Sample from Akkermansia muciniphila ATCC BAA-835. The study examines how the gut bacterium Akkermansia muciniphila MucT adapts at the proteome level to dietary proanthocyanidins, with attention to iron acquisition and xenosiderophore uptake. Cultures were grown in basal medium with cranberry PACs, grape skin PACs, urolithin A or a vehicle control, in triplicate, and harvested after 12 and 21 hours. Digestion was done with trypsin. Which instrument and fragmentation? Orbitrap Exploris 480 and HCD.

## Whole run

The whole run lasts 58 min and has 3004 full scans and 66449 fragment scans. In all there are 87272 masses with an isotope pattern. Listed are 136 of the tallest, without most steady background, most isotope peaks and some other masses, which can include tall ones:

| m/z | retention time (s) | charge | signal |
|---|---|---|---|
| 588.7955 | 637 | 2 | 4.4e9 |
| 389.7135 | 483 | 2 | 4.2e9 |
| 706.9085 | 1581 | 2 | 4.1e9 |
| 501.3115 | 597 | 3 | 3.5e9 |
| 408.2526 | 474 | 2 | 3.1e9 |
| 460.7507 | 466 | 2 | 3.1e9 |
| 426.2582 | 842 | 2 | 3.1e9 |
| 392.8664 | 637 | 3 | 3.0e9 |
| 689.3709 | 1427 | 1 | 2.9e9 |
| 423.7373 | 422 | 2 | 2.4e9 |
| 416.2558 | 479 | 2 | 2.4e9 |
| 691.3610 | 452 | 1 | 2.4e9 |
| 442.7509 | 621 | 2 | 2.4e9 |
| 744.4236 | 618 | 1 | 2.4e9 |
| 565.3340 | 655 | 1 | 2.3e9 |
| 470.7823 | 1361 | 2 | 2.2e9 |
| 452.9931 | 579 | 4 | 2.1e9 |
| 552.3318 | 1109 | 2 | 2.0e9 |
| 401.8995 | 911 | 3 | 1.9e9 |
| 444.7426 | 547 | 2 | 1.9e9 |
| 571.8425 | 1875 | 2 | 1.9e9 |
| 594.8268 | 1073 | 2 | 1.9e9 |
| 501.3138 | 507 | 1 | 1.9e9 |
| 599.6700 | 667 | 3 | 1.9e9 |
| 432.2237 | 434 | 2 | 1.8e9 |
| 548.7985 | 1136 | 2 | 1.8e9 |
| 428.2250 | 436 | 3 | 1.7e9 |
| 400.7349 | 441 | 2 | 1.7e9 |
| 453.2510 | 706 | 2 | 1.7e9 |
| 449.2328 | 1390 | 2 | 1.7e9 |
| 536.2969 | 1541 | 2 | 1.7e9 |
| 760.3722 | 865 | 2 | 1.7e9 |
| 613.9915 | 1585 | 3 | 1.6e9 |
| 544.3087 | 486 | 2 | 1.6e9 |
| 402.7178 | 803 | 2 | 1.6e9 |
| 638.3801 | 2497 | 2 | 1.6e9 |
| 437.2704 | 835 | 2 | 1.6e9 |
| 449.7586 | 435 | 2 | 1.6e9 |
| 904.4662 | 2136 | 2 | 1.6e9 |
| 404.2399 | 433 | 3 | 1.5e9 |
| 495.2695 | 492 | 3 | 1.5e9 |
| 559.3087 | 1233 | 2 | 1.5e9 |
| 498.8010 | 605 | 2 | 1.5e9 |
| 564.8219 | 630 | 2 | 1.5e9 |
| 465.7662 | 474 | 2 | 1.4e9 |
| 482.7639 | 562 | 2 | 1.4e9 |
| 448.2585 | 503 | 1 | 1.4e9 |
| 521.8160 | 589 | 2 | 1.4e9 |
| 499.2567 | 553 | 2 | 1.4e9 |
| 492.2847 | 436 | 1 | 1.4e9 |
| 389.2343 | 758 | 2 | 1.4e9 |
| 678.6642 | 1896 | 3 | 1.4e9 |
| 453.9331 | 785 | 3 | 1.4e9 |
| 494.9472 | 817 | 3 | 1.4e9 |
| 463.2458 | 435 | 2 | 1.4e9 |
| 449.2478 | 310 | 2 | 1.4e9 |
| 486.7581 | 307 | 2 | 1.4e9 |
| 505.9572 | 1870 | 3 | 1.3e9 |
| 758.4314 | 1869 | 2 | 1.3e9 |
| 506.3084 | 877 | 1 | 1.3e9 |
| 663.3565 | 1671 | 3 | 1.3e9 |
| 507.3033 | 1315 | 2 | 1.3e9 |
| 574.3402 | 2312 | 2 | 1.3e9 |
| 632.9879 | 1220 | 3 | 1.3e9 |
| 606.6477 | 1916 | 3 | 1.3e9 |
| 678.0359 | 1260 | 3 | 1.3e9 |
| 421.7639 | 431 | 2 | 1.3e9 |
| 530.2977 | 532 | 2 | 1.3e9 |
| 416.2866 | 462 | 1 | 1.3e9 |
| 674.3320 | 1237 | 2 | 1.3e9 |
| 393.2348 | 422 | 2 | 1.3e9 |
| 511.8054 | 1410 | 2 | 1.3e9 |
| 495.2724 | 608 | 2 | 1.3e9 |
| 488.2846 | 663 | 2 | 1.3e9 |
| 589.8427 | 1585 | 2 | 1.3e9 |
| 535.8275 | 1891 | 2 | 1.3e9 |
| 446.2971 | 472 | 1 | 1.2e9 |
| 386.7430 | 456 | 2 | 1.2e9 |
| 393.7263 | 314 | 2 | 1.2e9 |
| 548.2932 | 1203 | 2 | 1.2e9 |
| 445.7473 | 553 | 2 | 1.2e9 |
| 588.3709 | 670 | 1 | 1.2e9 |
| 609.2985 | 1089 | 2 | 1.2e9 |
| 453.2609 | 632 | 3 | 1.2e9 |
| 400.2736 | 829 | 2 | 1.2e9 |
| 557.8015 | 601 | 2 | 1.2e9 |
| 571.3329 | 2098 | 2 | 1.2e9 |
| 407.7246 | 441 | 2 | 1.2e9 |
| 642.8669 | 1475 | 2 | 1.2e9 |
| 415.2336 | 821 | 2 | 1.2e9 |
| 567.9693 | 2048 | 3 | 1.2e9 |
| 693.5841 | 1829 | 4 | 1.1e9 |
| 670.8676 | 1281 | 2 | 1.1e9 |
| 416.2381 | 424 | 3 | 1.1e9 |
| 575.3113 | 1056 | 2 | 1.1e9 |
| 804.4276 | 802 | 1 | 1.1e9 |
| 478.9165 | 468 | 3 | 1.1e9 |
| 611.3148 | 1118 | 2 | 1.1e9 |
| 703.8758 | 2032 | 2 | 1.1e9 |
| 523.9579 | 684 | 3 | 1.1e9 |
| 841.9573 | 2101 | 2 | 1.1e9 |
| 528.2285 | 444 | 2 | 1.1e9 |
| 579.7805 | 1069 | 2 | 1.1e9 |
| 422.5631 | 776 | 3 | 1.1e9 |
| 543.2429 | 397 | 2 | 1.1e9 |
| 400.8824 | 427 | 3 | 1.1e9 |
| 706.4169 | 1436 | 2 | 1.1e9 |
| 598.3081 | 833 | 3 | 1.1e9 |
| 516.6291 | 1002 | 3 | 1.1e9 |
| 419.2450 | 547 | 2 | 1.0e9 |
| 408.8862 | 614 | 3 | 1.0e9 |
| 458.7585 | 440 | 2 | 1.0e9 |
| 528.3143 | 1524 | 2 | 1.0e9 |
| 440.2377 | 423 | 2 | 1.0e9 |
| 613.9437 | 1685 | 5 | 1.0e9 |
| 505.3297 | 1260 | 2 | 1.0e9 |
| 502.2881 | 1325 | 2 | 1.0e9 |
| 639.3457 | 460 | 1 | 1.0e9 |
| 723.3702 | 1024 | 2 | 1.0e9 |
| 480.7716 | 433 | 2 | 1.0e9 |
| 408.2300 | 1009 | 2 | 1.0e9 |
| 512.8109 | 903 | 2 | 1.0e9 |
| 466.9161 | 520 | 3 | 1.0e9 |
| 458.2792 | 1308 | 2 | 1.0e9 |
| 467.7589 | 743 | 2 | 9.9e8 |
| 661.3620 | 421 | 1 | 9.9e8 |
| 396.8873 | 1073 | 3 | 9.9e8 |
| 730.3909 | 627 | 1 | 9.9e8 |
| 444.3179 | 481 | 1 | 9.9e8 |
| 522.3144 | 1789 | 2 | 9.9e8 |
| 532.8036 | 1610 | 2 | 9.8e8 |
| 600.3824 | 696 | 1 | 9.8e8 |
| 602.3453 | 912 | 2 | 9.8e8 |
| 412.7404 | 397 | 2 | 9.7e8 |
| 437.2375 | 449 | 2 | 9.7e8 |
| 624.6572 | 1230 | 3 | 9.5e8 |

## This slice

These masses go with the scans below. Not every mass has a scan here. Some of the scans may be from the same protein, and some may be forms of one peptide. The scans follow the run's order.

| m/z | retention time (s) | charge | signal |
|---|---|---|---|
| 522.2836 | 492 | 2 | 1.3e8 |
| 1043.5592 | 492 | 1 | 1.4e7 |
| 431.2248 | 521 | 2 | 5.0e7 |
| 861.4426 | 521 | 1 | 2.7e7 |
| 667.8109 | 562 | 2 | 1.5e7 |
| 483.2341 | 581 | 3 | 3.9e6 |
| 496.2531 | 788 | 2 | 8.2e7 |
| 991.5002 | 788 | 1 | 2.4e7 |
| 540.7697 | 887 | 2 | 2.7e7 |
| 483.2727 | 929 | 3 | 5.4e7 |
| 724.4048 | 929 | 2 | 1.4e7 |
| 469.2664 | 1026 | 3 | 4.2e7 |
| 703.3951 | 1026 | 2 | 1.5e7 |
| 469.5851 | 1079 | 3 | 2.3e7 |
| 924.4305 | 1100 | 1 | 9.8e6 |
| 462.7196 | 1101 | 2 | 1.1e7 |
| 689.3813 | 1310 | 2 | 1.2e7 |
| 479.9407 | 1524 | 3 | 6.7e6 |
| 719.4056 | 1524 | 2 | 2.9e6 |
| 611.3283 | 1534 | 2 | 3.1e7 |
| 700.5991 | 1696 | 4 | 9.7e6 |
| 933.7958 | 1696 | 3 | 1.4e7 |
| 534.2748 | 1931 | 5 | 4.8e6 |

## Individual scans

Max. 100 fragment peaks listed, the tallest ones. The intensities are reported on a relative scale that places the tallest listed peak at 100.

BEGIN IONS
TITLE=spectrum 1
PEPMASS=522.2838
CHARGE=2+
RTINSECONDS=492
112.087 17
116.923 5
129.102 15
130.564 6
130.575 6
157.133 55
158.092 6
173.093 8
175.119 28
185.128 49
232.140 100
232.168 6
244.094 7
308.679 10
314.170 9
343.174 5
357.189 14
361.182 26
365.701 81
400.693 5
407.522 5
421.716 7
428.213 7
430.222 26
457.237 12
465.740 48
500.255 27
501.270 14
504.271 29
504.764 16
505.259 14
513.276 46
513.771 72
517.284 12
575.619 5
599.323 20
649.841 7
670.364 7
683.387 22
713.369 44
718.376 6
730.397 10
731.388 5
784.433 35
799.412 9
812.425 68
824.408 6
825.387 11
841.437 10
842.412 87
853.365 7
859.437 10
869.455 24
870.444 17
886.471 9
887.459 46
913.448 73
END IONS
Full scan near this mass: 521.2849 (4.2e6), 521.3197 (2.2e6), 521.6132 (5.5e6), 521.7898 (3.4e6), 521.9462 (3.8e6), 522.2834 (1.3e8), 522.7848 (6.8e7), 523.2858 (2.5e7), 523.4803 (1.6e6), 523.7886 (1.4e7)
Peptide call: LAENVREGR
How sure: 99%
Protein: Rubrerythrin (Amuc_2072, B2UPB0)
Annotation: 112.087 = immonium R-NH3; 157.133 = a2+; 158.092 = y1-NH3+; 175.119 = y1+; 185.128 = b2+; 232.140 = y2+; 244.094 = int(EN); 308.679 = y5++; 314.170 = b3+; 343.174 = y3-H2O+; 357.189 = y6-NH3++; 361.182 = y3+; 365.701 = y6++; 428.213 = b4+; 430.222 = y7++; 465.740 = y8++; 500.255 = y4-NH3+; 513.276 = p-H2O++; 513.771 = p-NH3++; 517.284 = y4+; 599.323 = y5-NH3+; 683.387 = b6+; 713.369 = y6-NH3+; 730.397 = y6+; 784.433 = a7+; 812.425 = b7+; 842.412 = y7-NH3+; 859.437 = y7+; 869.455 = b8+; 913.448 = y8-NH3+

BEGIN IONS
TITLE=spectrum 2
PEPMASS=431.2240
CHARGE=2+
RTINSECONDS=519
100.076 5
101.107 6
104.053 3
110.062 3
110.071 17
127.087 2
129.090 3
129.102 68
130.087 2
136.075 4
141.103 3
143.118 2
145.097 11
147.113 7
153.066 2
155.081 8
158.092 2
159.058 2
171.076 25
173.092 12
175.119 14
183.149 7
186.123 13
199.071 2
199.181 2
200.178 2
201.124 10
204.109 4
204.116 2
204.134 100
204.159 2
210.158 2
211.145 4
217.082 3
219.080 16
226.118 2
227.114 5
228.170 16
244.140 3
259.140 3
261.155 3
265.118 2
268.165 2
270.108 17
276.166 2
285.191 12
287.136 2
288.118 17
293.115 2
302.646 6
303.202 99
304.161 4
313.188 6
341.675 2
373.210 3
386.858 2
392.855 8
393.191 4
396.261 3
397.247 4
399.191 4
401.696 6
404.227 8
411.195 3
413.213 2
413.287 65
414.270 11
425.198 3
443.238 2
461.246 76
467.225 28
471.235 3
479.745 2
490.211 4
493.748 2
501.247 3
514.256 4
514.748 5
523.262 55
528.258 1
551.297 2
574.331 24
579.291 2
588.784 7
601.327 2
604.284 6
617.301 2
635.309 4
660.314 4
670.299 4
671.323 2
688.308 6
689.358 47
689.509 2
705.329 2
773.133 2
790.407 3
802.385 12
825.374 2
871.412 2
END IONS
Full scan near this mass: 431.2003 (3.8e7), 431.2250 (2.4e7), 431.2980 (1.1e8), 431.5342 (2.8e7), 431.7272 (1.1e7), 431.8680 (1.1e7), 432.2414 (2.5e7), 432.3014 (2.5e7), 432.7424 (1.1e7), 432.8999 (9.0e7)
Peptide call: ATDIGGATR
How sure: 99%
Protein: Acyl-[acyl-carrier-protein]--UDP-N-acetylglucosamine O-acyltransferase (lpxA, B2ULY0)
Annotation: 145.097 = a2+; 155.081 = b2-H2O+; 158.092 = y1-NH3+; 173.092 = b2+; 175.119 = y1+; 259.140 = y2-NH3+; 270.108 = b3-H2O+; 276.166 = y2+; 287.136 = int(GGAT); 288.118 = b3+; 404.227 = y4+; 443.238 = y5-H2O+; 461.246 = y5+; 574.331 = y6+; 689.358 = y7+; 790.407 = y8+
Probable co-eluting peptide: DMSRPTHYER/3 at m/z 431.20, with 304.161 = y2+; 467.225 = y3+; 490.211 = b4+; 604.284 = y4+; 688.308 = b6+; 705.329 = y5+; 802.385 = y6+

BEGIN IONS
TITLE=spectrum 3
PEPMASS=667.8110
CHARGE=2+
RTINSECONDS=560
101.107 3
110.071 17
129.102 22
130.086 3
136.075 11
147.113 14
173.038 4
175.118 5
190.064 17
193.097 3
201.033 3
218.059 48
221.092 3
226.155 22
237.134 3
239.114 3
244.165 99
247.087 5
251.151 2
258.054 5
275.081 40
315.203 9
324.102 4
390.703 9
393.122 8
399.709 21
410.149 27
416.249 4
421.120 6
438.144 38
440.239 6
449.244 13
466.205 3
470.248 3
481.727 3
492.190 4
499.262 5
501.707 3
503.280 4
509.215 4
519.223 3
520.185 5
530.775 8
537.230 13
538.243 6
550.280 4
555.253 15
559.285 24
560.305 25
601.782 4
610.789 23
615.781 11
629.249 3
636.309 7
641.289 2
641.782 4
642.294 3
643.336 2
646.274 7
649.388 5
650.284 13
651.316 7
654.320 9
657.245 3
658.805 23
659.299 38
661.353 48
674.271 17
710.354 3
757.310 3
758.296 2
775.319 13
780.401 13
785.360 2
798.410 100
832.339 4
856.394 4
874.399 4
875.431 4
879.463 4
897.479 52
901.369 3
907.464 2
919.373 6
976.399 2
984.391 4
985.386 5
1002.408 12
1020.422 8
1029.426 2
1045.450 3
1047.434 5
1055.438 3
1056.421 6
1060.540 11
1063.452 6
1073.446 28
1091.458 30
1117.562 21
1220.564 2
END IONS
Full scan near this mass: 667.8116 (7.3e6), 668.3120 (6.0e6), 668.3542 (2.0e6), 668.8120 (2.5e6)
Peptide call: NCGYVHTGSTAPK
How sure: 99%
Protein: Rubrerythrin (Amuc_2072, B2UPB0)
Annotation: 101.107 = immonium K; 110.071 = immonium H; 129.102 = y1-H2O+; 130.086 = y1-NH3+; 136.075 = immonium Y; 147.113 = y1+; 190.064 = a2+; 193.097 = int(GY-CO); 201.033 = b2-NH3+; 218.059 = b2+; 221.092 = int(GY); 226.155 = y2-H2O+; 237.134 = int(VH); 239.114 = int(HT); 244.165 = y2+; 247.087 = a3+; 258.054 = b3-NH3+; 275.081 = b3+; 315.203 = y3+; 324.102 = int(CGY); 390.703 = y8-H2O++; 399.709 = y8++; 410.149 = a4+; 416.249 = y4+; 421.120 = b4-NH3+; 438.144 = b4+; 440.239 = y9-H2O++; 449.244 = y9++; 501.707 = b10-H2O++; 503.280 = y5+; 520.185 = b5-NH3+; 530.775 = y10++; 537.230 = b11-H2O++; 550.280 = y11-H2O++; 559.285 = y11++; 560.305 = y6+; 601.782 = y12-H2O++; 610.789 = y12++; 643.336 = y7-H2O+; 646.274 = a6+; 657.245 = b6-NH3+; 658.805 = p-H2O++; 659.299 = p-NH3++; 661.353 = y7+; 674.271 = b6+; 757.310 = b7-H2O+; 758.296 = b7-NH3+; 775.319 = b7+; 780.401 = y8-H2O+; 798.410 = y8+; 832.339 = b8+; 879.463 = y9-H2O+; 897.479 = y9+; 901.369 = b9-H2O+; 919.373 = b9+; 1002.408 = b10-H2O+; 1020.422 = b10+; 1060.540 = y10+; 1073.446 = b11-H2O+; 1091.458 = b11+; 1117.562 = y11+; 1220.564 = y12+

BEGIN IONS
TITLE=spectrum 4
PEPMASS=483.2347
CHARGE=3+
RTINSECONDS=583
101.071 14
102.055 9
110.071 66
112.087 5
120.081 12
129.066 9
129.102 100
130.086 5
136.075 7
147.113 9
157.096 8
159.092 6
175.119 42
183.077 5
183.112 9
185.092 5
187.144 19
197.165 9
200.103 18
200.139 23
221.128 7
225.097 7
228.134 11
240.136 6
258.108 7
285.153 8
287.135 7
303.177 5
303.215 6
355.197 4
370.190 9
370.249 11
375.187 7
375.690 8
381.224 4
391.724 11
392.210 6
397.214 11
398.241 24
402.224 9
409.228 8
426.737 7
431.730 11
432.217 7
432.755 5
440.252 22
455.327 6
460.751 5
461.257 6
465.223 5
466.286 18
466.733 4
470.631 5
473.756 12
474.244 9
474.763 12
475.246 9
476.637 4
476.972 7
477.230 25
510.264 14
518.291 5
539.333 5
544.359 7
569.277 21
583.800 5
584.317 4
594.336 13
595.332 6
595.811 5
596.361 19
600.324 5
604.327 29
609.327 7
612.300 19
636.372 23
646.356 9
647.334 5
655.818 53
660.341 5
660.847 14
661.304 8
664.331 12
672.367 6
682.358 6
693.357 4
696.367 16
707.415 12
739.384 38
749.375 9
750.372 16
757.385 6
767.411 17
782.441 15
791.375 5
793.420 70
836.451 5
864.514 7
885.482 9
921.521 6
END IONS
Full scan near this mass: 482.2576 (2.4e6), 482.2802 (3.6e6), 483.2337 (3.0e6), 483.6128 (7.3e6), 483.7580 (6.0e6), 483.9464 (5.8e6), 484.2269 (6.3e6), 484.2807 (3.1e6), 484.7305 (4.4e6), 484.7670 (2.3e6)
Peptide call: HSGYAENAC(+71.04)LRR
How sure: 55%
Could also be: anything else (confidence 45%)
Protein: Acyl-[acyl-carrier-protein]--UDP-N-acetylglucosamine O-acyltransferase (lpxA, B2ULY0), if the peptide is right
Annotation: 102.055 = immonium E; 110.071 = immonium H; 112.087 = immonium R-NH3; 136.075 = immonium Y; 175.119 = y1+; 225.097 = b2+; 402.224 = y6++; 466.733 = y7++; 477.230 = p-H2O+++; 583.800 = y9++; 612.300 = y10++; 655.818 = y11++; 672.367 = y5-NH3+

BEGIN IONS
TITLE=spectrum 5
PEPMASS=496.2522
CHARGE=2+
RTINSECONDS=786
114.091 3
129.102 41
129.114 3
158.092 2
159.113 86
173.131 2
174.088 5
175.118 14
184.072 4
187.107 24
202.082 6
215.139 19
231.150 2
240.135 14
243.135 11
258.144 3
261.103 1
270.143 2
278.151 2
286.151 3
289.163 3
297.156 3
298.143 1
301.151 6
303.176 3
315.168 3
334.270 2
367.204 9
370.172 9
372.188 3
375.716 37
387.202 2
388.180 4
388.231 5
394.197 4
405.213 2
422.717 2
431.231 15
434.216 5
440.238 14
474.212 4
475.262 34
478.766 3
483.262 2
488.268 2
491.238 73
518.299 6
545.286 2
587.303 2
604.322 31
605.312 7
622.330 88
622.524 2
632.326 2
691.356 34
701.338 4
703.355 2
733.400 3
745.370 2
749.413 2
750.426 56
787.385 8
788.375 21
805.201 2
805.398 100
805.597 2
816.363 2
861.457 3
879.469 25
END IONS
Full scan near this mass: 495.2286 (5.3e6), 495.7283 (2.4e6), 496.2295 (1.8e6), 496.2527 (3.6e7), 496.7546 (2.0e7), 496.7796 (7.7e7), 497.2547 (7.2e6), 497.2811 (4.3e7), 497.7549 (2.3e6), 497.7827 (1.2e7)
Peptide call: SVNSIGMQR
How sure: 99%
Protein: Acyl-[acyl-carrier-protein]--UDP-N-acetylglucosamine O-acyltransferase (lpxA, B2ULY0)
Annotation: 129.114 = immonium R; 158.092 = y1-NH3+; 159.113 = a2+; 174.088 = int(NS-CO); 175.118 = y1+; 184.072 = int(NS-H2O); 187.107 = b2+; 202.082 = int(NS); 240.135 = int(SIG-H2O); 258.144 = int(SIG); 286.151 = y2-NH3+; 297.156 = int(NSI-H2O); 301.151 = b3+; 303.176 = y2+; 315.168 = int(NSI); 370.172 = b4-H2O+; 372.188 = int(NSIG); 388.180 = b4+; 394.197 = y7-H2O++; 434.216 = y3+; 474.212 = y4-NH3+; 491.238 = y4+; 587.303 = y5-NH3+; 604.322 = y5+; 691.356 = y6+; 787.385 = y7-H2O+; 788.375 = y7-NH3+; 805.398 = y7+
Probable co-eluting peptide: IEKFSVNR/2 at m/z 496.78, with 243.135 = b2+; 289.163 = y2+; 388.231 = y3+; 475.262 = y4+; 518.299 = b4+; 622.330 = y5+; 750.426 = y6+; 879.469 = y7+

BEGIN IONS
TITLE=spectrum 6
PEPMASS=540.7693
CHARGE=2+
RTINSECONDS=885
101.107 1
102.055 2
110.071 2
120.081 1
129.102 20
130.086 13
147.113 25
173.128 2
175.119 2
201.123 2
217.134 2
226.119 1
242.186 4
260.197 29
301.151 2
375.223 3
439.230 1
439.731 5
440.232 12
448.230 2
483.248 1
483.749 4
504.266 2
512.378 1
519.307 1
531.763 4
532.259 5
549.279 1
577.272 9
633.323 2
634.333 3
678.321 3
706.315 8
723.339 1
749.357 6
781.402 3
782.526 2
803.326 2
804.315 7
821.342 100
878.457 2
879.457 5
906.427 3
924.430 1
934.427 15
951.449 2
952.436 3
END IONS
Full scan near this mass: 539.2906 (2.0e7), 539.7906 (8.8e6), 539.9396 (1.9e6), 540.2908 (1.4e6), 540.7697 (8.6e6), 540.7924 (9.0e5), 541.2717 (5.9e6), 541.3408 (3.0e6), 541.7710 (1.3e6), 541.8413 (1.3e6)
Peptide call: RGFSEEDLK
How sure: 99%
Protein: Acyl-[acyl-carrier-protein]--UDP-N-acetylglucosamine O-acyltransferase (lpxA, B2ULY0)
Annotation: 101.107 = immonium K; 102.055 = immonium E; 120.081 = immonium F; 129.102 = y1-H2O+; 130.086 = y1-NH3+; 147.113 = y1+; 242.186 = y2-H2O+; 260.197 = y2+; 375.223 = y3+; 448.230 = b4+; 504.266 = y4+; 531.763 = p-H2O++; 532.259 = p-NH3++; 549.279 = a5+; 577.272 = b5+; 678.321 = a6+; 706.315 = b6+; 803.326 = b7-H2O+; 804.315 = b7-NH3+; 821.342 = b7+; 906.427 = y8-H2O+; 924.430 = y8+; 934.427 = b8+

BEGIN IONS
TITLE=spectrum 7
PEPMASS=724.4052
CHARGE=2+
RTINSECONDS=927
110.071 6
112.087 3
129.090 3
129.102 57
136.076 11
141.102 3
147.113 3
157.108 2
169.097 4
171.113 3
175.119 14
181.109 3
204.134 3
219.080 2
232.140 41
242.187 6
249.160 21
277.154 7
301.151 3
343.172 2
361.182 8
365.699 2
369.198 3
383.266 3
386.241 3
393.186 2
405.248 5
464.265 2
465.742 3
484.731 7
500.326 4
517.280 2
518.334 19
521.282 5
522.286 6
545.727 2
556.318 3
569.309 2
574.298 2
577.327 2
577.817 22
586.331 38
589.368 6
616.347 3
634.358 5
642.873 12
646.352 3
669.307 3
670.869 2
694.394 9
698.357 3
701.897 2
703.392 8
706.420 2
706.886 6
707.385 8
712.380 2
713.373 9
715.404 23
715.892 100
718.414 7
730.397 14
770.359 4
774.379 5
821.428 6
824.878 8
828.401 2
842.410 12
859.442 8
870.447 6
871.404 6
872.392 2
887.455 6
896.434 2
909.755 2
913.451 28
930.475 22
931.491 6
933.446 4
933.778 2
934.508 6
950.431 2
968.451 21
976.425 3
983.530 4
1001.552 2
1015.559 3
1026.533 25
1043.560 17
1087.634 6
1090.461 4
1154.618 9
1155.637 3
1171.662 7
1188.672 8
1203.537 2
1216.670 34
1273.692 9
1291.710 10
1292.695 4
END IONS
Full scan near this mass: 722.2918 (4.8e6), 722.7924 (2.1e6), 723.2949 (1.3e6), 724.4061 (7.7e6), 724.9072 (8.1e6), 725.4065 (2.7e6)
Relative to scan 1, this peptide measures about 404.24 Da heavier. Shared peaks include scan 1's y1+, y2+, y3+, y4+, y6+, y6++, y7+ and y8++. Shifted by that mass: that scan's b2+ to 589.368 (b5+ here), b3+ to 718.414 (b6+ here), b6+ to 1087.634 (b9+ here), b7+ to 1216.670 (b10+ here), b8+ to 1273.692 (b11+ here).
Peptide call: YLKLAENVREGR
How sure: 99%
Protein: Rubrerythrin (Amuc_2072, B2UPB0)
Annotation: 112.087 = immonium R-NH3; 136.076 = immonium Y; 157.108 = y1-H2O+; 175.119 = y1+; 232.140 = y2+; 242.187 = int(LK); 249.160 = a2+; 277.154 = b2+; 343.172 = y3-H2O+; 361.182 = y3+; 365.699 = y6++; 405.248 = b3+; 465.742 = y8++; 500.326 = b4-H2O+; 517.280 = y4+; 518.334 = b4+; 522.286 = y9++; 577.327 = y10-H2O++; 577.817 = y10-NH3++; 586.331 = y10++; 589.368 = b5+; 616.347 = y5+; 634.358 = y11-NH3++; 642.873 = y11++; 712.380 = y6-H2O+; 713.373 = y6-NH3+; 715.404 = p-H2O++; 715.892 = p-NH3++; 718.414 = b6+; 730.397 = y6+; 842.410 = y7-NH3+; 859.442 = y7+; 913.451 = y8-NH3+; 930.475 = y8+; 1026.533 = y9-NH3+; 1043.560 = y9+; 1087.634 = b9+; 1154.618 = y10-NH3+; 1171.662 = y10+; 1188.672 = a10+; 1216.670 = b10+; 1273.692 = b11+

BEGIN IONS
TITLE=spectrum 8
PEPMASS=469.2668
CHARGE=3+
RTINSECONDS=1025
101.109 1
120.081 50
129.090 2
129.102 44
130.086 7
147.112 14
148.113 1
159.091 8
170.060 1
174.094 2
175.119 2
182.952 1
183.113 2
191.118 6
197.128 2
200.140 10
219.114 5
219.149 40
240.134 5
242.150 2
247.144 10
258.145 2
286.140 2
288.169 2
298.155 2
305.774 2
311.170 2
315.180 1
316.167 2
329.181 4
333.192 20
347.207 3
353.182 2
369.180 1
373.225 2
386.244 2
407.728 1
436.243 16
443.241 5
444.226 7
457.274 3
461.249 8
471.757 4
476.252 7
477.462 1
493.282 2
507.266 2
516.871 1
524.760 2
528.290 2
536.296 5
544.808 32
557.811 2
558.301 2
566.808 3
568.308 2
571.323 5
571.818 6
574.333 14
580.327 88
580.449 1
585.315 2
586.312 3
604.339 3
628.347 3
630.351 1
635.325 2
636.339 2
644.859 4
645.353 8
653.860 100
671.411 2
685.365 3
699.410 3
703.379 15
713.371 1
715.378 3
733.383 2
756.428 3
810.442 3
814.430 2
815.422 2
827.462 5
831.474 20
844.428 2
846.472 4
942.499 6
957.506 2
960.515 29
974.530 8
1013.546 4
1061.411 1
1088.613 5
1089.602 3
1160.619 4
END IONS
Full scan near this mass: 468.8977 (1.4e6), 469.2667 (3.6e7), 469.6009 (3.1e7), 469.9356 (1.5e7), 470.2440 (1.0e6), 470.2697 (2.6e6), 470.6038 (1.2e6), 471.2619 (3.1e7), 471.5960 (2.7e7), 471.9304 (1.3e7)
Peptide call: VFAKEKEIQWK
How sure: 99%
Protein: Rubrerythrin (Amuc_2072, B2UPB0)
Annotation: 101.109 = immonium K; 120.081 = immonium F; 129.102 = y1-H2O+; 130.086 = y1-NH3+; 147.112 = y1+; 159.091 = immonium W; 191.118 = int(FA-CO); 200.140 = int(AK); 219.114 = int(FA); 219.149 = a2+; 240.134 = int(KE-H2O); 242.150 = int(IQ); 247.144 = b2+; 258.145 = int(KE); 311.170 = int(AKE-H2O); 315.180 = y2-H2O+; 316.167 = y2-NH3+; 329.181 = int(AKE); 333.192 = y2+; 347.207 = int(FAK); 407.728 = b7-H2O++; 436.243 = y10+++; 443.241 = y3-H2O+; 444.226 = y3-NH3+; 457.274 = int(AKEK); 461.249 = y3+; 471.757 = y7-H2O++; 476.252 = int(FAKE); 536.296 = y8-NH3++; 544.808 = y8++; 571.323 = y9-H2O++; 571.818 = y9-NH3++; 574.333 = y4+; 580.327 = y9++; 644.859 = y10-H2O++; 645.353 = y10-NH3++; 653.860 = y10++; 685.365 = y5-H2O+; 703.379 = y5+; 815.422 = b7-NH3+; 831.474 = y6+; 942.499 = y7-H2O+; 960.515 = y7+; 1088.613 = y8+

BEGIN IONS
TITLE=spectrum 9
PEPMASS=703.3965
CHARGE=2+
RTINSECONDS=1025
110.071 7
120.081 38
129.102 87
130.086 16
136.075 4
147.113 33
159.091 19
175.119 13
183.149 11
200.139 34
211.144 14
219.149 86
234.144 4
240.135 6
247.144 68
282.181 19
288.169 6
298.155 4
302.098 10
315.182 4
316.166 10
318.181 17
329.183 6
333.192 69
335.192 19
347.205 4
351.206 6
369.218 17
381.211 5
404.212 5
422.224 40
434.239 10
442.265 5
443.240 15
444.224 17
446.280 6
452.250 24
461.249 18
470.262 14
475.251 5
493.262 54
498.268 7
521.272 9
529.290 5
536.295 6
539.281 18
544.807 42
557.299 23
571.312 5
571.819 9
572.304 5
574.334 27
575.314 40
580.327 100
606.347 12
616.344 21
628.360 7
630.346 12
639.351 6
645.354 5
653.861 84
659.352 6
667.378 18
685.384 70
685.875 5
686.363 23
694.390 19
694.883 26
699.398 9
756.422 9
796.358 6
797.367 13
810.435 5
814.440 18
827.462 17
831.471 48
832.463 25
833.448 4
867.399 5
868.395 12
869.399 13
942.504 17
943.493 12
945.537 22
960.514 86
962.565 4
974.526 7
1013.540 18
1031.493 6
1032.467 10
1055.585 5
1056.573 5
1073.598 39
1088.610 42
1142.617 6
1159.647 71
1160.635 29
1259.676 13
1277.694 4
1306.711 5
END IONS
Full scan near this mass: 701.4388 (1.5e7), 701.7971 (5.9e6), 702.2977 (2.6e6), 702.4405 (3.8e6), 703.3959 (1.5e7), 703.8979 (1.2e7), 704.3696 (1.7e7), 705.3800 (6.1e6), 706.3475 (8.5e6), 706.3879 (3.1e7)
The same neutral mass as scan 8, at another charge and at about the same time. Shared peaks include that scan's y3+, y4+, y6+, y7+, y8+, y8++, y9++ and y10++.
Peptide call: VFAKEKEIQWK
How sure: 99%
Protein: Rubrerythrin (Amuc_2072, B2UPB0)
Annotation: 120.081 = immonium F; 129.102 = y1-H2O+; 130.086 = y1-NH3+; 147.113 = y1+; 159.091 = immonium W; 200.139 = int(AK); 219.149 = a2+; 247.144 = b2+; 315.182 = y2-H2O+; 316.166 = y2-NH3+; 318.181 = b3+; 329.183 = int(AKE); 333.192 = y2+; 347.205 = int(FAK); 443.240 = y3-H2O+; 444.224 = y3-NH3+; 446.280 = b4+; 461.249 = y3+; 536.295 = y8-NH3++; 544.807 = y8++; 571.819 = y9-NH3++; 574.334 = y4+; 575.314 = b5+; 580.327 = y9++; 630.346 = b10++; 653.861 = y10++; 694.390 = p-H2O++; 694.883 = p-NH3++; 814.440 = b7-H2O+; 831.471 = y6+; 832.463 = b7+; 942.504 = y7-H2O+; 943.493 = y7-NH3+; 945.537 = b8+; 960.514 = y7+; 1055.585 = b9-H2O+; 1056.573 = b9-NH3+; 1073.598 = b9+; 1088.610 = y8+; 1142.617 = y9-NH3+; 1159.647 = y9+; 1259.676 = b10+; 1306.711 = y10+

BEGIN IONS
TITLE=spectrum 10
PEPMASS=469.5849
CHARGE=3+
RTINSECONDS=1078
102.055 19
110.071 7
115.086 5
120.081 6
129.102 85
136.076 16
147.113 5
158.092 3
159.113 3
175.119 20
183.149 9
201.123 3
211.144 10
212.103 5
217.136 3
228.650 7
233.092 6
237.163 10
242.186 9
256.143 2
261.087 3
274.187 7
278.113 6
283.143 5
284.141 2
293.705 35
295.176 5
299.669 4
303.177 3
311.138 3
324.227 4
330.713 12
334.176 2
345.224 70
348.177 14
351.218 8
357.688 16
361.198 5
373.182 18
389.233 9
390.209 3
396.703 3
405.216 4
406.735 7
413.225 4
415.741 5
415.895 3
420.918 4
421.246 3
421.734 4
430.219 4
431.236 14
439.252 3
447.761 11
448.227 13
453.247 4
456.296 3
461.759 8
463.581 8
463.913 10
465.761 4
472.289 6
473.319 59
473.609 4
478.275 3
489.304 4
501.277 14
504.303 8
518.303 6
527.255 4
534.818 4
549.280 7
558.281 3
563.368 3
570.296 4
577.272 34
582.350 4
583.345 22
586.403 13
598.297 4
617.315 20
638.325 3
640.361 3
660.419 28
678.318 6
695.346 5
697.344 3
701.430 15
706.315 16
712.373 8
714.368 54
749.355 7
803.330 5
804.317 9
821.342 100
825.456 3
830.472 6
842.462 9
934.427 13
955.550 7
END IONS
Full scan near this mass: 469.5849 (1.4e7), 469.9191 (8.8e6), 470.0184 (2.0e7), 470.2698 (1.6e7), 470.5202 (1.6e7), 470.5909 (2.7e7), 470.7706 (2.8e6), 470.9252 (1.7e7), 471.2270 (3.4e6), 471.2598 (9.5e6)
Compared with scan 6, this peptide measures about 326.21 Da heavier. Shared peaks include scan 6's b4+, b5+, b6+, b7+ and b8+. Moved by the same mass: scan 6's y1+ to 473.319 (y4+ here), y2+ to 586.403 (y5+ here), y3+ to 701.430 (y6+ here), y4+ to 830.472 (y7+ here).
Peptide call: RGFSEEDLKAVR
How sure: 99%
Protein: Acyl-[acyl-carrier-protein]--UDP-N-acetylglucosamine O-acyltransferase (lpxA, B2ULY0)
Annotation: 102.055 = immonium E; 120.081 = immonium F; 158.092 = y1-NH3+; 175.119 = y1+; 228.650 = y4-NH3++; 237.163 = y4++; 242.186 = int(LK); 274.187 = y2+; 293.705 = y5++; 345.224 = y3+; 351.218 = y6++; 361.198 = b3+; 406.735 = y7-H2O++; 415.741 = y7++; 430.219 = b4-H2O+; 448.227 = b4+; 456.296 = y4-NH3+; 463.581 = p-H2O+++; 463.913 = p-NH3+++; 473.319 = y4+; 549.280 = a5+; 558.281 = b10-H2O++; 577.272 = b5+; 586.403 = y5+; 617.315 = y11-NH3++; 678.318 = a6+; 701.430 = y6+; 706.315 = b6+; 803.330 = b7-H2O+; 804.317 = b7-NH3+; 821.342 = b7+; 830.472 = y7+; 934.427 = b8+
Probable co-eluting peptide: RTDKPNPLLKPWQQR/4 at m/z 470.02, with 303.177 = y2+; 373.182 = b3+; 431.236 = y3+; 501.277 = b4+; 712.373 = b6+; 714.368 = y5+; 842.462 = y6+; 955.550 = y7+

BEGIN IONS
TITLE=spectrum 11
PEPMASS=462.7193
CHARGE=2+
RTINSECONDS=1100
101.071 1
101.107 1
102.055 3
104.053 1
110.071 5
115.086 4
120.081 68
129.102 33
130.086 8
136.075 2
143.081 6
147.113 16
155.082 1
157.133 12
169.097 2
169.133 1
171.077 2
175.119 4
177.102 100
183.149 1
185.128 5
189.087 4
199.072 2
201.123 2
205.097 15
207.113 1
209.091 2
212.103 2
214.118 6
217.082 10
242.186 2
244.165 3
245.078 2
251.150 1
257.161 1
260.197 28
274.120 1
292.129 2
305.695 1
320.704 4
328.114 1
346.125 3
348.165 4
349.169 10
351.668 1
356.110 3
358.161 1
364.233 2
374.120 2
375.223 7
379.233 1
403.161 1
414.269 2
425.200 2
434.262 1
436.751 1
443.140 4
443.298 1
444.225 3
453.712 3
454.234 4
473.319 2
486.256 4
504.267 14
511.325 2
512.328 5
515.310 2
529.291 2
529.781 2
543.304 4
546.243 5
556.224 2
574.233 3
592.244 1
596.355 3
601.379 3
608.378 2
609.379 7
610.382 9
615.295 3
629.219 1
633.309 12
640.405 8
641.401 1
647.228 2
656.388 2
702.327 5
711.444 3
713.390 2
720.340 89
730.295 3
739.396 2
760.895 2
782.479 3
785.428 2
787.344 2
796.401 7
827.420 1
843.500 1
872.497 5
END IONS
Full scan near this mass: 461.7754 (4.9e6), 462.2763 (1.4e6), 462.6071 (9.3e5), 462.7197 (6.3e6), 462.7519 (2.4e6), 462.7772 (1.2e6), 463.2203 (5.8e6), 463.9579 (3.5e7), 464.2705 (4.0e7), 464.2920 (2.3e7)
Relative to scan 6, the neutral mass is about 156.10 Da lighter. Recurring here: that scan's y1+, y2+, y3+ and y4+. Moved by the same mass: scan 6's b4+ to 292.129 (b3+ here).
Peptide call: GFSEEDLK
How sure: 99%
Protein: Acyl-[acyl-carrier-protein]--UDP-N-acetylglucosamine O-acyltransferase (lpxA, B2ULY0)
Annotation: 101.107 = immonium K; 102.055 = immonium E; 120.081 = immonium F; 129.102 = y1-H2O+; 130.086 = y1-NH3+; 147.113 = y1+; 177.102 = a2+; 189.087 = int(SE-CO); 199.072 = int(SE-H2O); 205.097 = b2+; 217.082 = int(SE); 242.186 = y2-H2O+; 245.078 = int(ED); 260.197 = y2+; 274.120 = b3-H2O+; 292.129 = b3+; 328.114 = int(SEE-H2O); 346.125 = int(SEE); 351.668 = y6-H2O++; 356.110 = int(EED-H2O); 358.161 = int(EDL); 374.120 = int(EED); 375.223 = y3+; 403.161 = b4-H2O+; 425.200 = y7-H2O++; 453.712 = p-H2O++; 486.256 = y4-H2O+; 504.267 = y4+; 615.295 = y5-H2O+; 633.309 = y5+; 647.228 = b6-H2O+; 702.327 = y6-H2O+; 720.340 = y6+
Probable co-eluting peptide: RACIVLEQGLKR/3 at m/z 462.61, with 175.119 = y1+; 473.319 = y4+; 543.304 = b5+; 601.379 = y5+; 656.388 = b6+; 785.428 = b7+; 843.500 = y7+

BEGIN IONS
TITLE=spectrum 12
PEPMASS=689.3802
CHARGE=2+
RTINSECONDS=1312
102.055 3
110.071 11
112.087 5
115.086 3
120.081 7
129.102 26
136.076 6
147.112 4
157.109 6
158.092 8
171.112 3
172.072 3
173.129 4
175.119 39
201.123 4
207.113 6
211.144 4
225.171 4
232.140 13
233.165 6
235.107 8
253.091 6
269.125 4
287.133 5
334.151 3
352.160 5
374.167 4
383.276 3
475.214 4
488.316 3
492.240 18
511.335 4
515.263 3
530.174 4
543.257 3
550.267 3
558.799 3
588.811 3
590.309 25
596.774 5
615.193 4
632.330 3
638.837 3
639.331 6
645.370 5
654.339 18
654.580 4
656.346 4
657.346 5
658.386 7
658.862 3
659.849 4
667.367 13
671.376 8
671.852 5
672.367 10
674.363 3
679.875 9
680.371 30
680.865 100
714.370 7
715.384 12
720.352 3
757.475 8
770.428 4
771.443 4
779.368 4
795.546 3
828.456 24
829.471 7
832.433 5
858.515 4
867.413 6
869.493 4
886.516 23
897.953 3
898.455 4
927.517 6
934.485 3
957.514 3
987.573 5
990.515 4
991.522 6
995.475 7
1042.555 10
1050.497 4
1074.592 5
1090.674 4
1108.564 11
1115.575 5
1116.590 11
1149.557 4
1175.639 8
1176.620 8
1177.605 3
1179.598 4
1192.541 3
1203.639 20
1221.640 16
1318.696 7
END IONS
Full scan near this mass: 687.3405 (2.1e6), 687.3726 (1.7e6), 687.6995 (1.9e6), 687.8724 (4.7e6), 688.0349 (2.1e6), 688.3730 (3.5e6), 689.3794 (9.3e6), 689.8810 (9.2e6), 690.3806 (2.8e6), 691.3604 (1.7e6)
Peptide call: RIIQFVETSER
How sure: 99%
Protein: Acyl-[acyl-carrier-protein]--UDP-N-acetylglucosamine O-acyltransferase (lpxA, B2ULY0)
Annotation: 102.055 = immonium E; 112.087 = immonium R-NH3; 120.081 = immonium F; 157.109 = y1-H2O+; 158.092 = y1-NH3+; 175.119 = y1+; 287.133 = y2-NH3+; 374.167 = y3-NH3+; 383.276 = b3+; 475.214 = y4-NH3+; 492.240 = y4+; 511.335 = b4+; 680.371 = p-H2O++; 680.865 = p-NH3++; 720.352 = y6+; 757.475 = b6+; 858.515 = a7+; 867.413 = y7+; 869.493 = b7-NH3+; 886.516 = b7+; 987.573 = b8+; 995.475 = y8+; 1074.592 = b9+; 1108.564 = y9+; 1175.639 = a10+; 1203.639 = b10+; 1221.640 = y10+

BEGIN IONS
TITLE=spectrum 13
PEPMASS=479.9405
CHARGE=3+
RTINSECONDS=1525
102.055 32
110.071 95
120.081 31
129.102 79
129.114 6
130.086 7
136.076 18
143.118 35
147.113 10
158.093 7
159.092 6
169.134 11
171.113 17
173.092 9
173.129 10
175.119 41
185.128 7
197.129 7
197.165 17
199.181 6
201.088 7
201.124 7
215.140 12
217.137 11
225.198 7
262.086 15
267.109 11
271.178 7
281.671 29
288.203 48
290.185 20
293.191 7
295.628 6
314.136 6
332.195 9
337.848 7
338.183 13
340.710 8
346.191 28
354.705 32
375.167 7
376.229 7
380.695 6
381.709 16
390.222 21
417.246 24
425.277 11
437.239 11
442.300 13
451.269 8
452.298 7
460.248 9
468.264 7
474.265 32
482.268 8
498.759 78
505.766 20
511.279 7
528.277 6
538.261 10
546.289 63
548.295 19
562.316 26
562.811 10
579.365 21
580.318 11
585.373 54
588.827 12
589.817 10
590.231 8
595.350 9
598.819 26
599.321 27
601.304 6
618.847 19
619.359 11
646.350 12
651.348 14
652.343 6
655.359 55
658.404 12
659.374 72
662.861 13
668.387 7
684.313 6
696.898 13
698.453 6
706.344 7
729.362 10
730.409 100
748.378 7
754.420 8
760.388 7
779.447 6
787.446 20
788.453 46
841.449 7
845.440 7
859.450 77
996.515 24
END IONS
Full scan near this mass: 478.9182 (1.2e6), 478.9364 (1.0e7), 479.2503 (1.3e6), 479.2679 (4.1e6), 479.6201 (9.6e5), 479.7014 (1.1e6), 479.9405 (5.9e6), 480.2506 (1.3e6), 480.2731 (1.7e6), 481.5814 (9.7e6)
Peptide call: KLTVHEALEELR
How sure: 99%
Protein: Acyl-[acyl-carrier-protein]--UDP-N-acetylglucosamine O-acyltransferase (lpxA, B2ULY0)
Annotation: 102.055 = immonium E; 110.071 = immonium H; 129.114 = immonium R; 158.093 = y1-NH3+; 173.092 = int(EA-CO); 173.129 = int(TV-CO); 175.119 = y1+; 185.128 = int(AL); 197.129 = int(LT-H2O); 201.088 = int(EA); 201.124 = int(TV); 215.140 = int(LT); 267.109 = int(HE); 271.178 = y2-NH3+; 281.671 = b5-NH3++; 288.203 = y2+; 290.185 = b5++; 338.183 = int(TVH); 346.191 = b6-NH3++; 354.705 = b6++; 381.709 = b7-NH3++; 390.222 = b7++; 417.246 = y3+; 425.277 = b4-NH3+; 437.239 = y11+++; 442.300 = b4+; 451.269 = int(LTVH); 474.265 = p-NH3+++; 498.759 = y8++; 511.279 = b9++; 528.277 = y4-H2O+; 546.289 = y4+; 548.295 = y9++; 579.365 = b5+; 589.817 = y10-H2O++; 598.819 = y10++; 599.321 = y10++ M+1; 646.350 = y11-H2O++; 655.359 = y11++; 659.374 = y5+; 730.409 = y6+; 779.447 = b7+; 841.449 = y7-H2O+; 859.450 = y7+; 996.515 = y8+

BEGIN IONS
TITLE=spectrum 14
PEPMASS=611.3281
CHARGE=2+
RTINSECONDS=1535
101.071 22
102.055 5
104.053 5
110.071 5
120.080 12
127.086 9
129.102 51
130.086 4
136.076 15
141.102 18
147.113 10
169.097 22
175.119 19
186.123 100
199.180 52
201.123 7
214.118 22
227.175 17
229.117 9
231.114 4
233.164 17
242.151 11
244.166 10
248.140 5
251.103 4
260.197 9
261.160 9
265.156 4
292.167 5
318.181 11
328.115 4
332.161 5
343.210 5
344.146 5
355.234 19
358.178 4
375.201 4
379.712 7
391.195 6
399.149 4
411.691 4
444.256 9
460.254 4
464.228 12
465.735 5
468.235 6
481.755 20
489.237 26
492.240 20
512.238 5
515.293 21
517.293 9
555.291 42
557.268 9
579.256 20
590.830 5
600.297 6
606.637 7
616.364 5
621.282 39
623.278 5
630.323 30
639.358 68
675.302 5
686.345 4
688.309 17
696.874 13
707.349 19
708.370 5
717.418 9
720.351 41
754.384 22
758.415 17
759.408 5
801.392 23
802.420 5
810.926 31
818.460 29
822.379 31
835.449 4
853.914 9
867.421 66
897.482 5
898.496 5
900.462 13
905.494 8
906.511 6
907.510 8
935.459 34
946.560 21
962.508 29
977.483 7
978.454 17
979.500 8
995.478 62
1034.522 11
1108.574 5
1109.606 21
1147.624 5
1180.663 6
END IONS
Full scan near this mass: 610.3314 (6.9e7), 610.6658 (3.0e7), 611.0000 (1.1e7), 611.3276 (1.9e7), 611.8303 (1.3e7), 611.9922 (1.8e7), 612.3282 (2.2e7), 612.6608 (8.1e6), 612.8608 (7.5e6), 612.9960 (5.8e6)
Against scan 12, this peptide measures about 156.10 Da lighter. Recurring here: scan 12's y1+, y4+, y6+, y7+ and y8+. Moved by the same mass: scan 12's b3+ to 227.175 (b2+ here), b4+ to 355.234 (b3+ here).
Peptide call: IIQFVETSER
How sure: 99%
Protein: Acyl-[acyl-carrier-protein]--UDP-N-acetylglucosamine O-acyltransferase (lpxA, B2ULY0)
Annotation: 101.071 = immonium Q; 102.055 = immonium E; 120.080 = immonium F; 175.119 = y1+; 199.180 = a2+; 227.175 = b2+; 355.234 = b3+; 375.201 = int(QFV); 391.195 = y3+; 489.237 = y8-H2O++; 492.240 = y4+; 621.282 = y5+; 720.351 = y6+; 867.421 = y7+; 978.454 = y8-NH3+; 995.478 = y8+
Probable co-eluting peptide: IFGFKDAPTAR/2 at m/z 611.83, with 261.160 = b2+; 318.181 = b3+; 444.256 = y4+; 515.293 = y5+; 630.323 = y6+; 708.370 = b6+; 758.415 = y7+; 962.508 = y9+

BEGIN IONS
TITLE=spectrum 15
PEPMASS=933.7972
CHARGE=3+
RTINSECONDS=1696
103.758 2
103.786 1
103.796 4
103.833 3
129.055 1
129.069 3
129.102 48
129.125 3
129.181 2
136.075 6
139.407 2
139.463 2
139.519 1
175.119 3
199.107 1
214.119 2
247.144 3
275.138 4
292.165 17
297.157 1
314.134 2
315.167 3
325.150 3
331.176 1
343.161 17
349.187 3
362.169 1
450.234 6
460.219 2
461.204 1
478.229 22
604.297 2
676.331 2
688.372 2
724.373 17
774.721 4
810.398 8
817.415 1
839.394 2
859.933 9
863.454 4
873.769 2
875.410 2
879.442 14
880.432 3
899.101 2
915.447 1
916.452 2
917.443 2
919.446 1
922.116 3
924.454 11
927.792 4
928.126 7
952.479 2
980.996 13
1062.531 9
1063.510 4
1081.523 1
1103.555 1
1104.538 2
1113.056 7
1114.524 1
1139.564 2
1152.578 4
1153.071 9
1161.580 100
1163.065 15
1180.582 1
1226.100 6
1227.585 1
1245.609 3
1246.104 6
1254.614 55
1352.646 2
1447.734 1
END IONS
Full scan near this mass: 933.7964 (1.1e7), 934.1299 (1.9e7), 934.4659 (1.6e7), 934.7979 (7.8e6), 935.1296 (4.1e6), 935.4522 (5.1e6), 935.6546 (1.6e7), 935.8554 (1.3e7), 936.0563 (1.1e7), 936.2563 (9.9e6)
Peptide call: YKGEPTYLEVGDNNVFRENATINR
How sure: 99%
Protein: Acyl-[acyl-carrier-protein]--UDP-N-acetylglucosamine O-acyltransferase (lpxA, B2ULY0)
Annotation: 136.075 = immonium Y; 175.119 = y1+; 199.107 = int(PT); 214.119 = int(NV); 247.144 = int(VF); 275.138 = b2-NH3+; 292.165 = b2+; 297.157 = int(KGE-H2O); 315.167 = int(KGE); 331.176 = b3-H2O+; 349.187 = b3+; 362.169 = int(PTY); 450.234 = a4+; 460.219 = b4-H2O+; 461.204 = b4-NH3+; 478.229 = b4+; 604.297 = int(PTYLE); 676.331 = b6+; 688.372 = y6+; 724.373 = y12++; 810.398 = y14++; 817.415 = y7+; 839.394 = b7+; 859.933 = y15++; 879.442 = y23+++; 915.447 = y16-H2O++; 924.454 = y16++; 927.792 = p-H2O+++; 928.126 = p-NH3+++; 952.479 = b8+; 980.996 = y17++; 1062.531 = y18++; 1063.510 = b9-H2O+; 1081.523 = b9+; 1103.555 = y9-NH3+; 1113.056 = y19++; 1152.578 = y20-H2O++; 1153.071 = y20-NH3++; 1161.580 = y20++; 1180.582 = b10+; 1226.100 = y21++; 1245.609 = y22-H2O++; 1246.104 = y22-NH3++; 1254.614 = y22++; 1352.646 = b12+; 1447.734 = y12+

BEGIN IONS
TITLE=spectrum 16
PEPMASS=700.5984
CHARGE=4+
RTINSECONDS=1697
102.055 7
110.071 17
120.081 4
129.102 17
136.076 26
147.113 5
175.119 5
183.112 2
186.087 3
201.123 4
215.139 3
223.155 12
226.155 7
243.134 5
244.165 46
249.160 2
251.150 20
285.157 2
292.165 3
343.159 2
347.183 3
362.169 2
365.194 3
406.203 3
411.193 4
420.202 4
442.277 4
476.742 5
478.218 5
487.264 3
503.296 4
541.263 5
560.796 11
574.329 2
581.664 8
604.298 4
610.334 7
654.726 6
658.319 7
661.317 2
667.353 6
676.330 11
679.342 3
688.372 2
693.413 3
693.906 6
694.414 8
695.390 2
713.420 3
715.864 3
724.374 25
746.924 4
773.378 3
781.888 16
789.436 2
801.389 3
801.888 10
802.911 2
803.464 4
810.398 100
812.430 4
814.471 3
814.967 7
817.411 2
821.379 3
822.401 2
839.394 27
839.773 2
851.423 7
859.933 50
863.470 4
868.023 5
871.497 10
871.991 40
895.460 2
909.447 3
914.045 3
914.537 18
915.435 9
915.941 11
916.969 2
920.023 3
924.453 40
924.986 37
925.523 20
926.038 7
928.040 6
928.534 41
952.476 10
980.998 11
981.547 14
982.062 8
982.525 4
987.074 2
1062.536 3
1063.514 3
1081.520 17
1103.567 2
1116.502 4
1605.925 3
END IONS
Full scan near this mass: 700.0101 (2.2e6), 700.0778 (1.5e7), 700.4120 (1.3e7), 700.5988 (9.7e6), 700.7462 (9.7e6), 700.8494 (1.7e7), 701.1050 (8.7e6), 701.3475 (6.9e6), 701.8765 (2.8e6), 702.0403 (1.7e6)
The same neutral mass as scan 15, at another charge and at about the same time. The peaks in common include scan 15's y6+, y7+, y12++, y14++, y15++, y16++, y17++ and y18++.
Peptide call: YKGEPTYLEVGDNNVFRENATINR
How sure: 99%
Protein: Acyl-[acyl-carrier-protein]--UDP-N-acetylglucosamine O-acyltransferase (lpxA, B2ULY0)
Annotation: 102.055 = immonium E; 120.081 = immonium F; 136.076 = immonium Y; 175.119 = y1+; 186.087 = int(NA); 215.139 = int(TI); 243.134 = int(LE); 292.165 = b2+; 362.169 = int(PTY); 411.193 = b7-H2O++; 420.202 = b7++; 476.742 = b8++; 487.264 = y8++; 503.296 = y4+; 541.263 = b9++; 560.796 = y9++; 574.329 = y5+; 604.298 = int(PTYLE); 610.334 = y10++; 658.319 = b6-H2O+; 667.353 = y11++; 676.330 = b6+; 688.372 = y6+; 715.864 = y12-NH3++; 724.374 = y12++; 773.378 = y13-NH3++; 781.888 = y13++; 801.389 = y14-H2O++; 801.888 = y14-NH3++; 810.398 = y14++; 817.411 = y7+; 821.379 = b7-H2O+; 839.394 = b7+; 851.423 = y15-NH3++; 859.933 = y15++; 915.941 = y16-NH3++; 924.453 = y16++; 952.476 = b8+; 980.998 = y17++; 1062.536 = y18++; 1063.514 = b9-H2O+; 1081.520 = b9+; 1103.567 = y9-NH3+

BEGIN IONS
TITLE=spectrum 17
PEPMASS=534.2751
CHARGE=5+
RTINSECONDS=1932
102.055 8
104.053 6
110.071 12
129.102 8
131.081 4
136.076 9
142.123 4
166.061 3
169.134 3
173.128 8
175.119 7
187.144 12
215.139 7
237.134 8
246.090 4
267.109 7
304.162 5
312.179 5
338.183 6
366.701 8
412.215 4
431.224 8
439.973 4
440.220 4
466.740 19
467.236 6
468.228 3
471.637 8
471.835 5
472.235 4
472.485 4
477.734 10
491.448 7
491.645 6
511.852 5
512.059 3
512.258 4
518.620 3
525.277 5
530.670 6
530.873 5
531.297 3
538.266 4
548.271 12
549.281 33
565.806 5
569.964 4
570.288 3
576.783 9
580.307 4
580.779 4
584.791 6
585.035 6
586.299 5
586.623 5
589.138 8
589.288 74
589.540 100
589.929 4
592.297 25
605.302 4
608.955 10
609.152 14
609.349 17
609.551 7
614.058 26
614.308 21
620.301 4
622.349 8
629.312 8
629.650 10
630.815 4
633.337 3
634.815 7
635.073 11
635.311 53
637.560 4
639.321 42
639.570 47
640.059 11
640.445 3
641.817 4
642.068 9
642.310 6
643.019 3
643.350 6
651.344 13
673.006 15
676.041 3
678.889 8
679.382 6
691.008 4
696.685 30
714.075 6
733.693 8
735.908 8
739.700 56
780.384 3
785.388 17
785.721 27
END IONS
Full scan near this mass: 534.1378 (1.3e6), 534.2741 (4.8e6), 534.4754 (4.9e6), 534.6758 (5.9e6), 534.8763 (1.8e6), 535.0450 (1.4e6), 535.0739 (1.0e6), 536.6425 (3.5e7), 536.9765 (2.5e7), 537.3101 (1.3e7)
Peptide call: LTVHEALEELRHSGYAENACLRR
How sure: 99%
Protein: Acyl-[acyl-carrier-protein]--UDP-N-acetylglucosamine O-acyltransferase (lpxA, B2ULY0)
Annotation: 102.055 = immonium E; 110.071 = immonium H; 136.076 = immonium Y; 175.119 = y1+; 187.144 = a2+; 215.139 = b2+; 338.183 = int(TVH); 366.701 = y6++; 431.224 = y7++; 466.740 = y8++; 471.637 = y20^5; 471.835 = y20^5 M+1; 491.448 = y21^5; 491.645 = y21^5 M+1; 530.670 = p-H2O^5; 530.873 = p-NH3^5; 548.271 = y9++; 549.281 = y14+++; 576.783 = y10++; 580.307 = b5+; 592.297 = y15+++; 620.301 = y11++; 633.337 = b6-H2O+; 635.311 = y16+++; 651.344 = b6+; 673.006 = y17+++; 696.685 = y18+++; 739.700 = y19+++; 785.388 = y20+++; 785.721 = y20+++ M+1

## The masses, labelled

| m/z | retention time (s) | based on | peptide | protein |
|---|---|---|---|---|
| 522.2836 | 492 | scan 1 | LAENVREGR | Rubrerythrin (B2UPB0) |
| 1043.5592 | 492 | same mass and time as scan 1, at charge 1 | LAENVREGR | Rubrerythrin (B2UPB0) |
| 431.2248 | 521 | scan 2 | ATDIGGATR | lpxA |
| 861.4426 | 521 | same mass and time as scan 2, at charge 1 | ATDIGGATR | lpxA |
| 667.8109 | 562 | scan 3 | NCGYVHTGSTAPK | Rubrerythrin (B2UPB0) |
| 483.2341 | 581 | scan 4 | HSGYAENAC(+71.04)LRR (uncertain) | lpxA, if the peptide is right |
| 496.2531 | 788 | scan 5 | SVNSIGMQR | lpxA |
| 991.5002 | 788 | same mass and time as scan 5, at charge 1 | SVNSIGMQR | lpxA |
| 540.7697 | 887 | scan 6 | RGFSEEDLK | lpxA |
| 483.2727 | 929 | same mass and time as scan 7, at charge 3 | YLKLAENVREGR | Rubrerythrin (B2UPB0) |
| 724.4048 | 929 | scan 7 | YLKLAENVREGR | Rubrerythrin (B2UPB0) |
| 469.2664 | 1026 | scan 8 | VFAKEKEIQWK | Rubrerythrin (B2UPB0) |
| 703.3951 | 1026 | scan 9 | VFAKEKEIQWK | Rubrerythrin (B2UPB0) |
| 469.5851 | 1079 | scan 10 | RGFSEEDLKAVR | lpxA |
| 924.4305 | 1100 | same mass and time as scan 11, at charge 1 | GFSEEDLK | lpxA |
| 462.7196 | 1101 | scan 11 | GFSEEDLK | lpxA |
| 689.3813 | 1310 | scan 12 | RIIQFVETSER | lpxA |
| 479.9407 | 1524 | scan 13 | KLTVHEALEELR | lpxA |
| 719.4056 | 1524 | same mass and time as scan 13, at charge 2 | KLTVHEALEELR | lpxA |
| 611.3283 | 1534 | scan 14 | IIQFVETSER | lpxA |
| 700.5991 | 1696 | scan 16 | YKGEPTYLEVGDNNVFRENATINR | lpxA |
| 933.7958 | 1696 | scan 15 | YKGEPTYLEVGDNNVFRENATINR | lpxA |
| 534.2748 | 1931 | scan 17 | LTVHEALEELRHSGYAENACLRR | lpxA |

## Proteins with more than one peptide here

- Scans 1, 3, 7, 8 and 9: 4 peptides of Rubrerythrin (Amuc_2072, B2UPB0). These scans cover residues 135-157 and 160-172 of its 191 residues.
- Scans 2, 5, 6, 10, 11, 12, 13, 14, 15, 16 and 17: 10 peptides of Acyl-[acyl-carrier-protein]--UDP-N-acetylglucosamine O-acyltransferase (lpxA, B2ULY0). These scans cover residues 73-105, 191-211 and 222-255 of its 259 residues. Scan 4 may belong here too.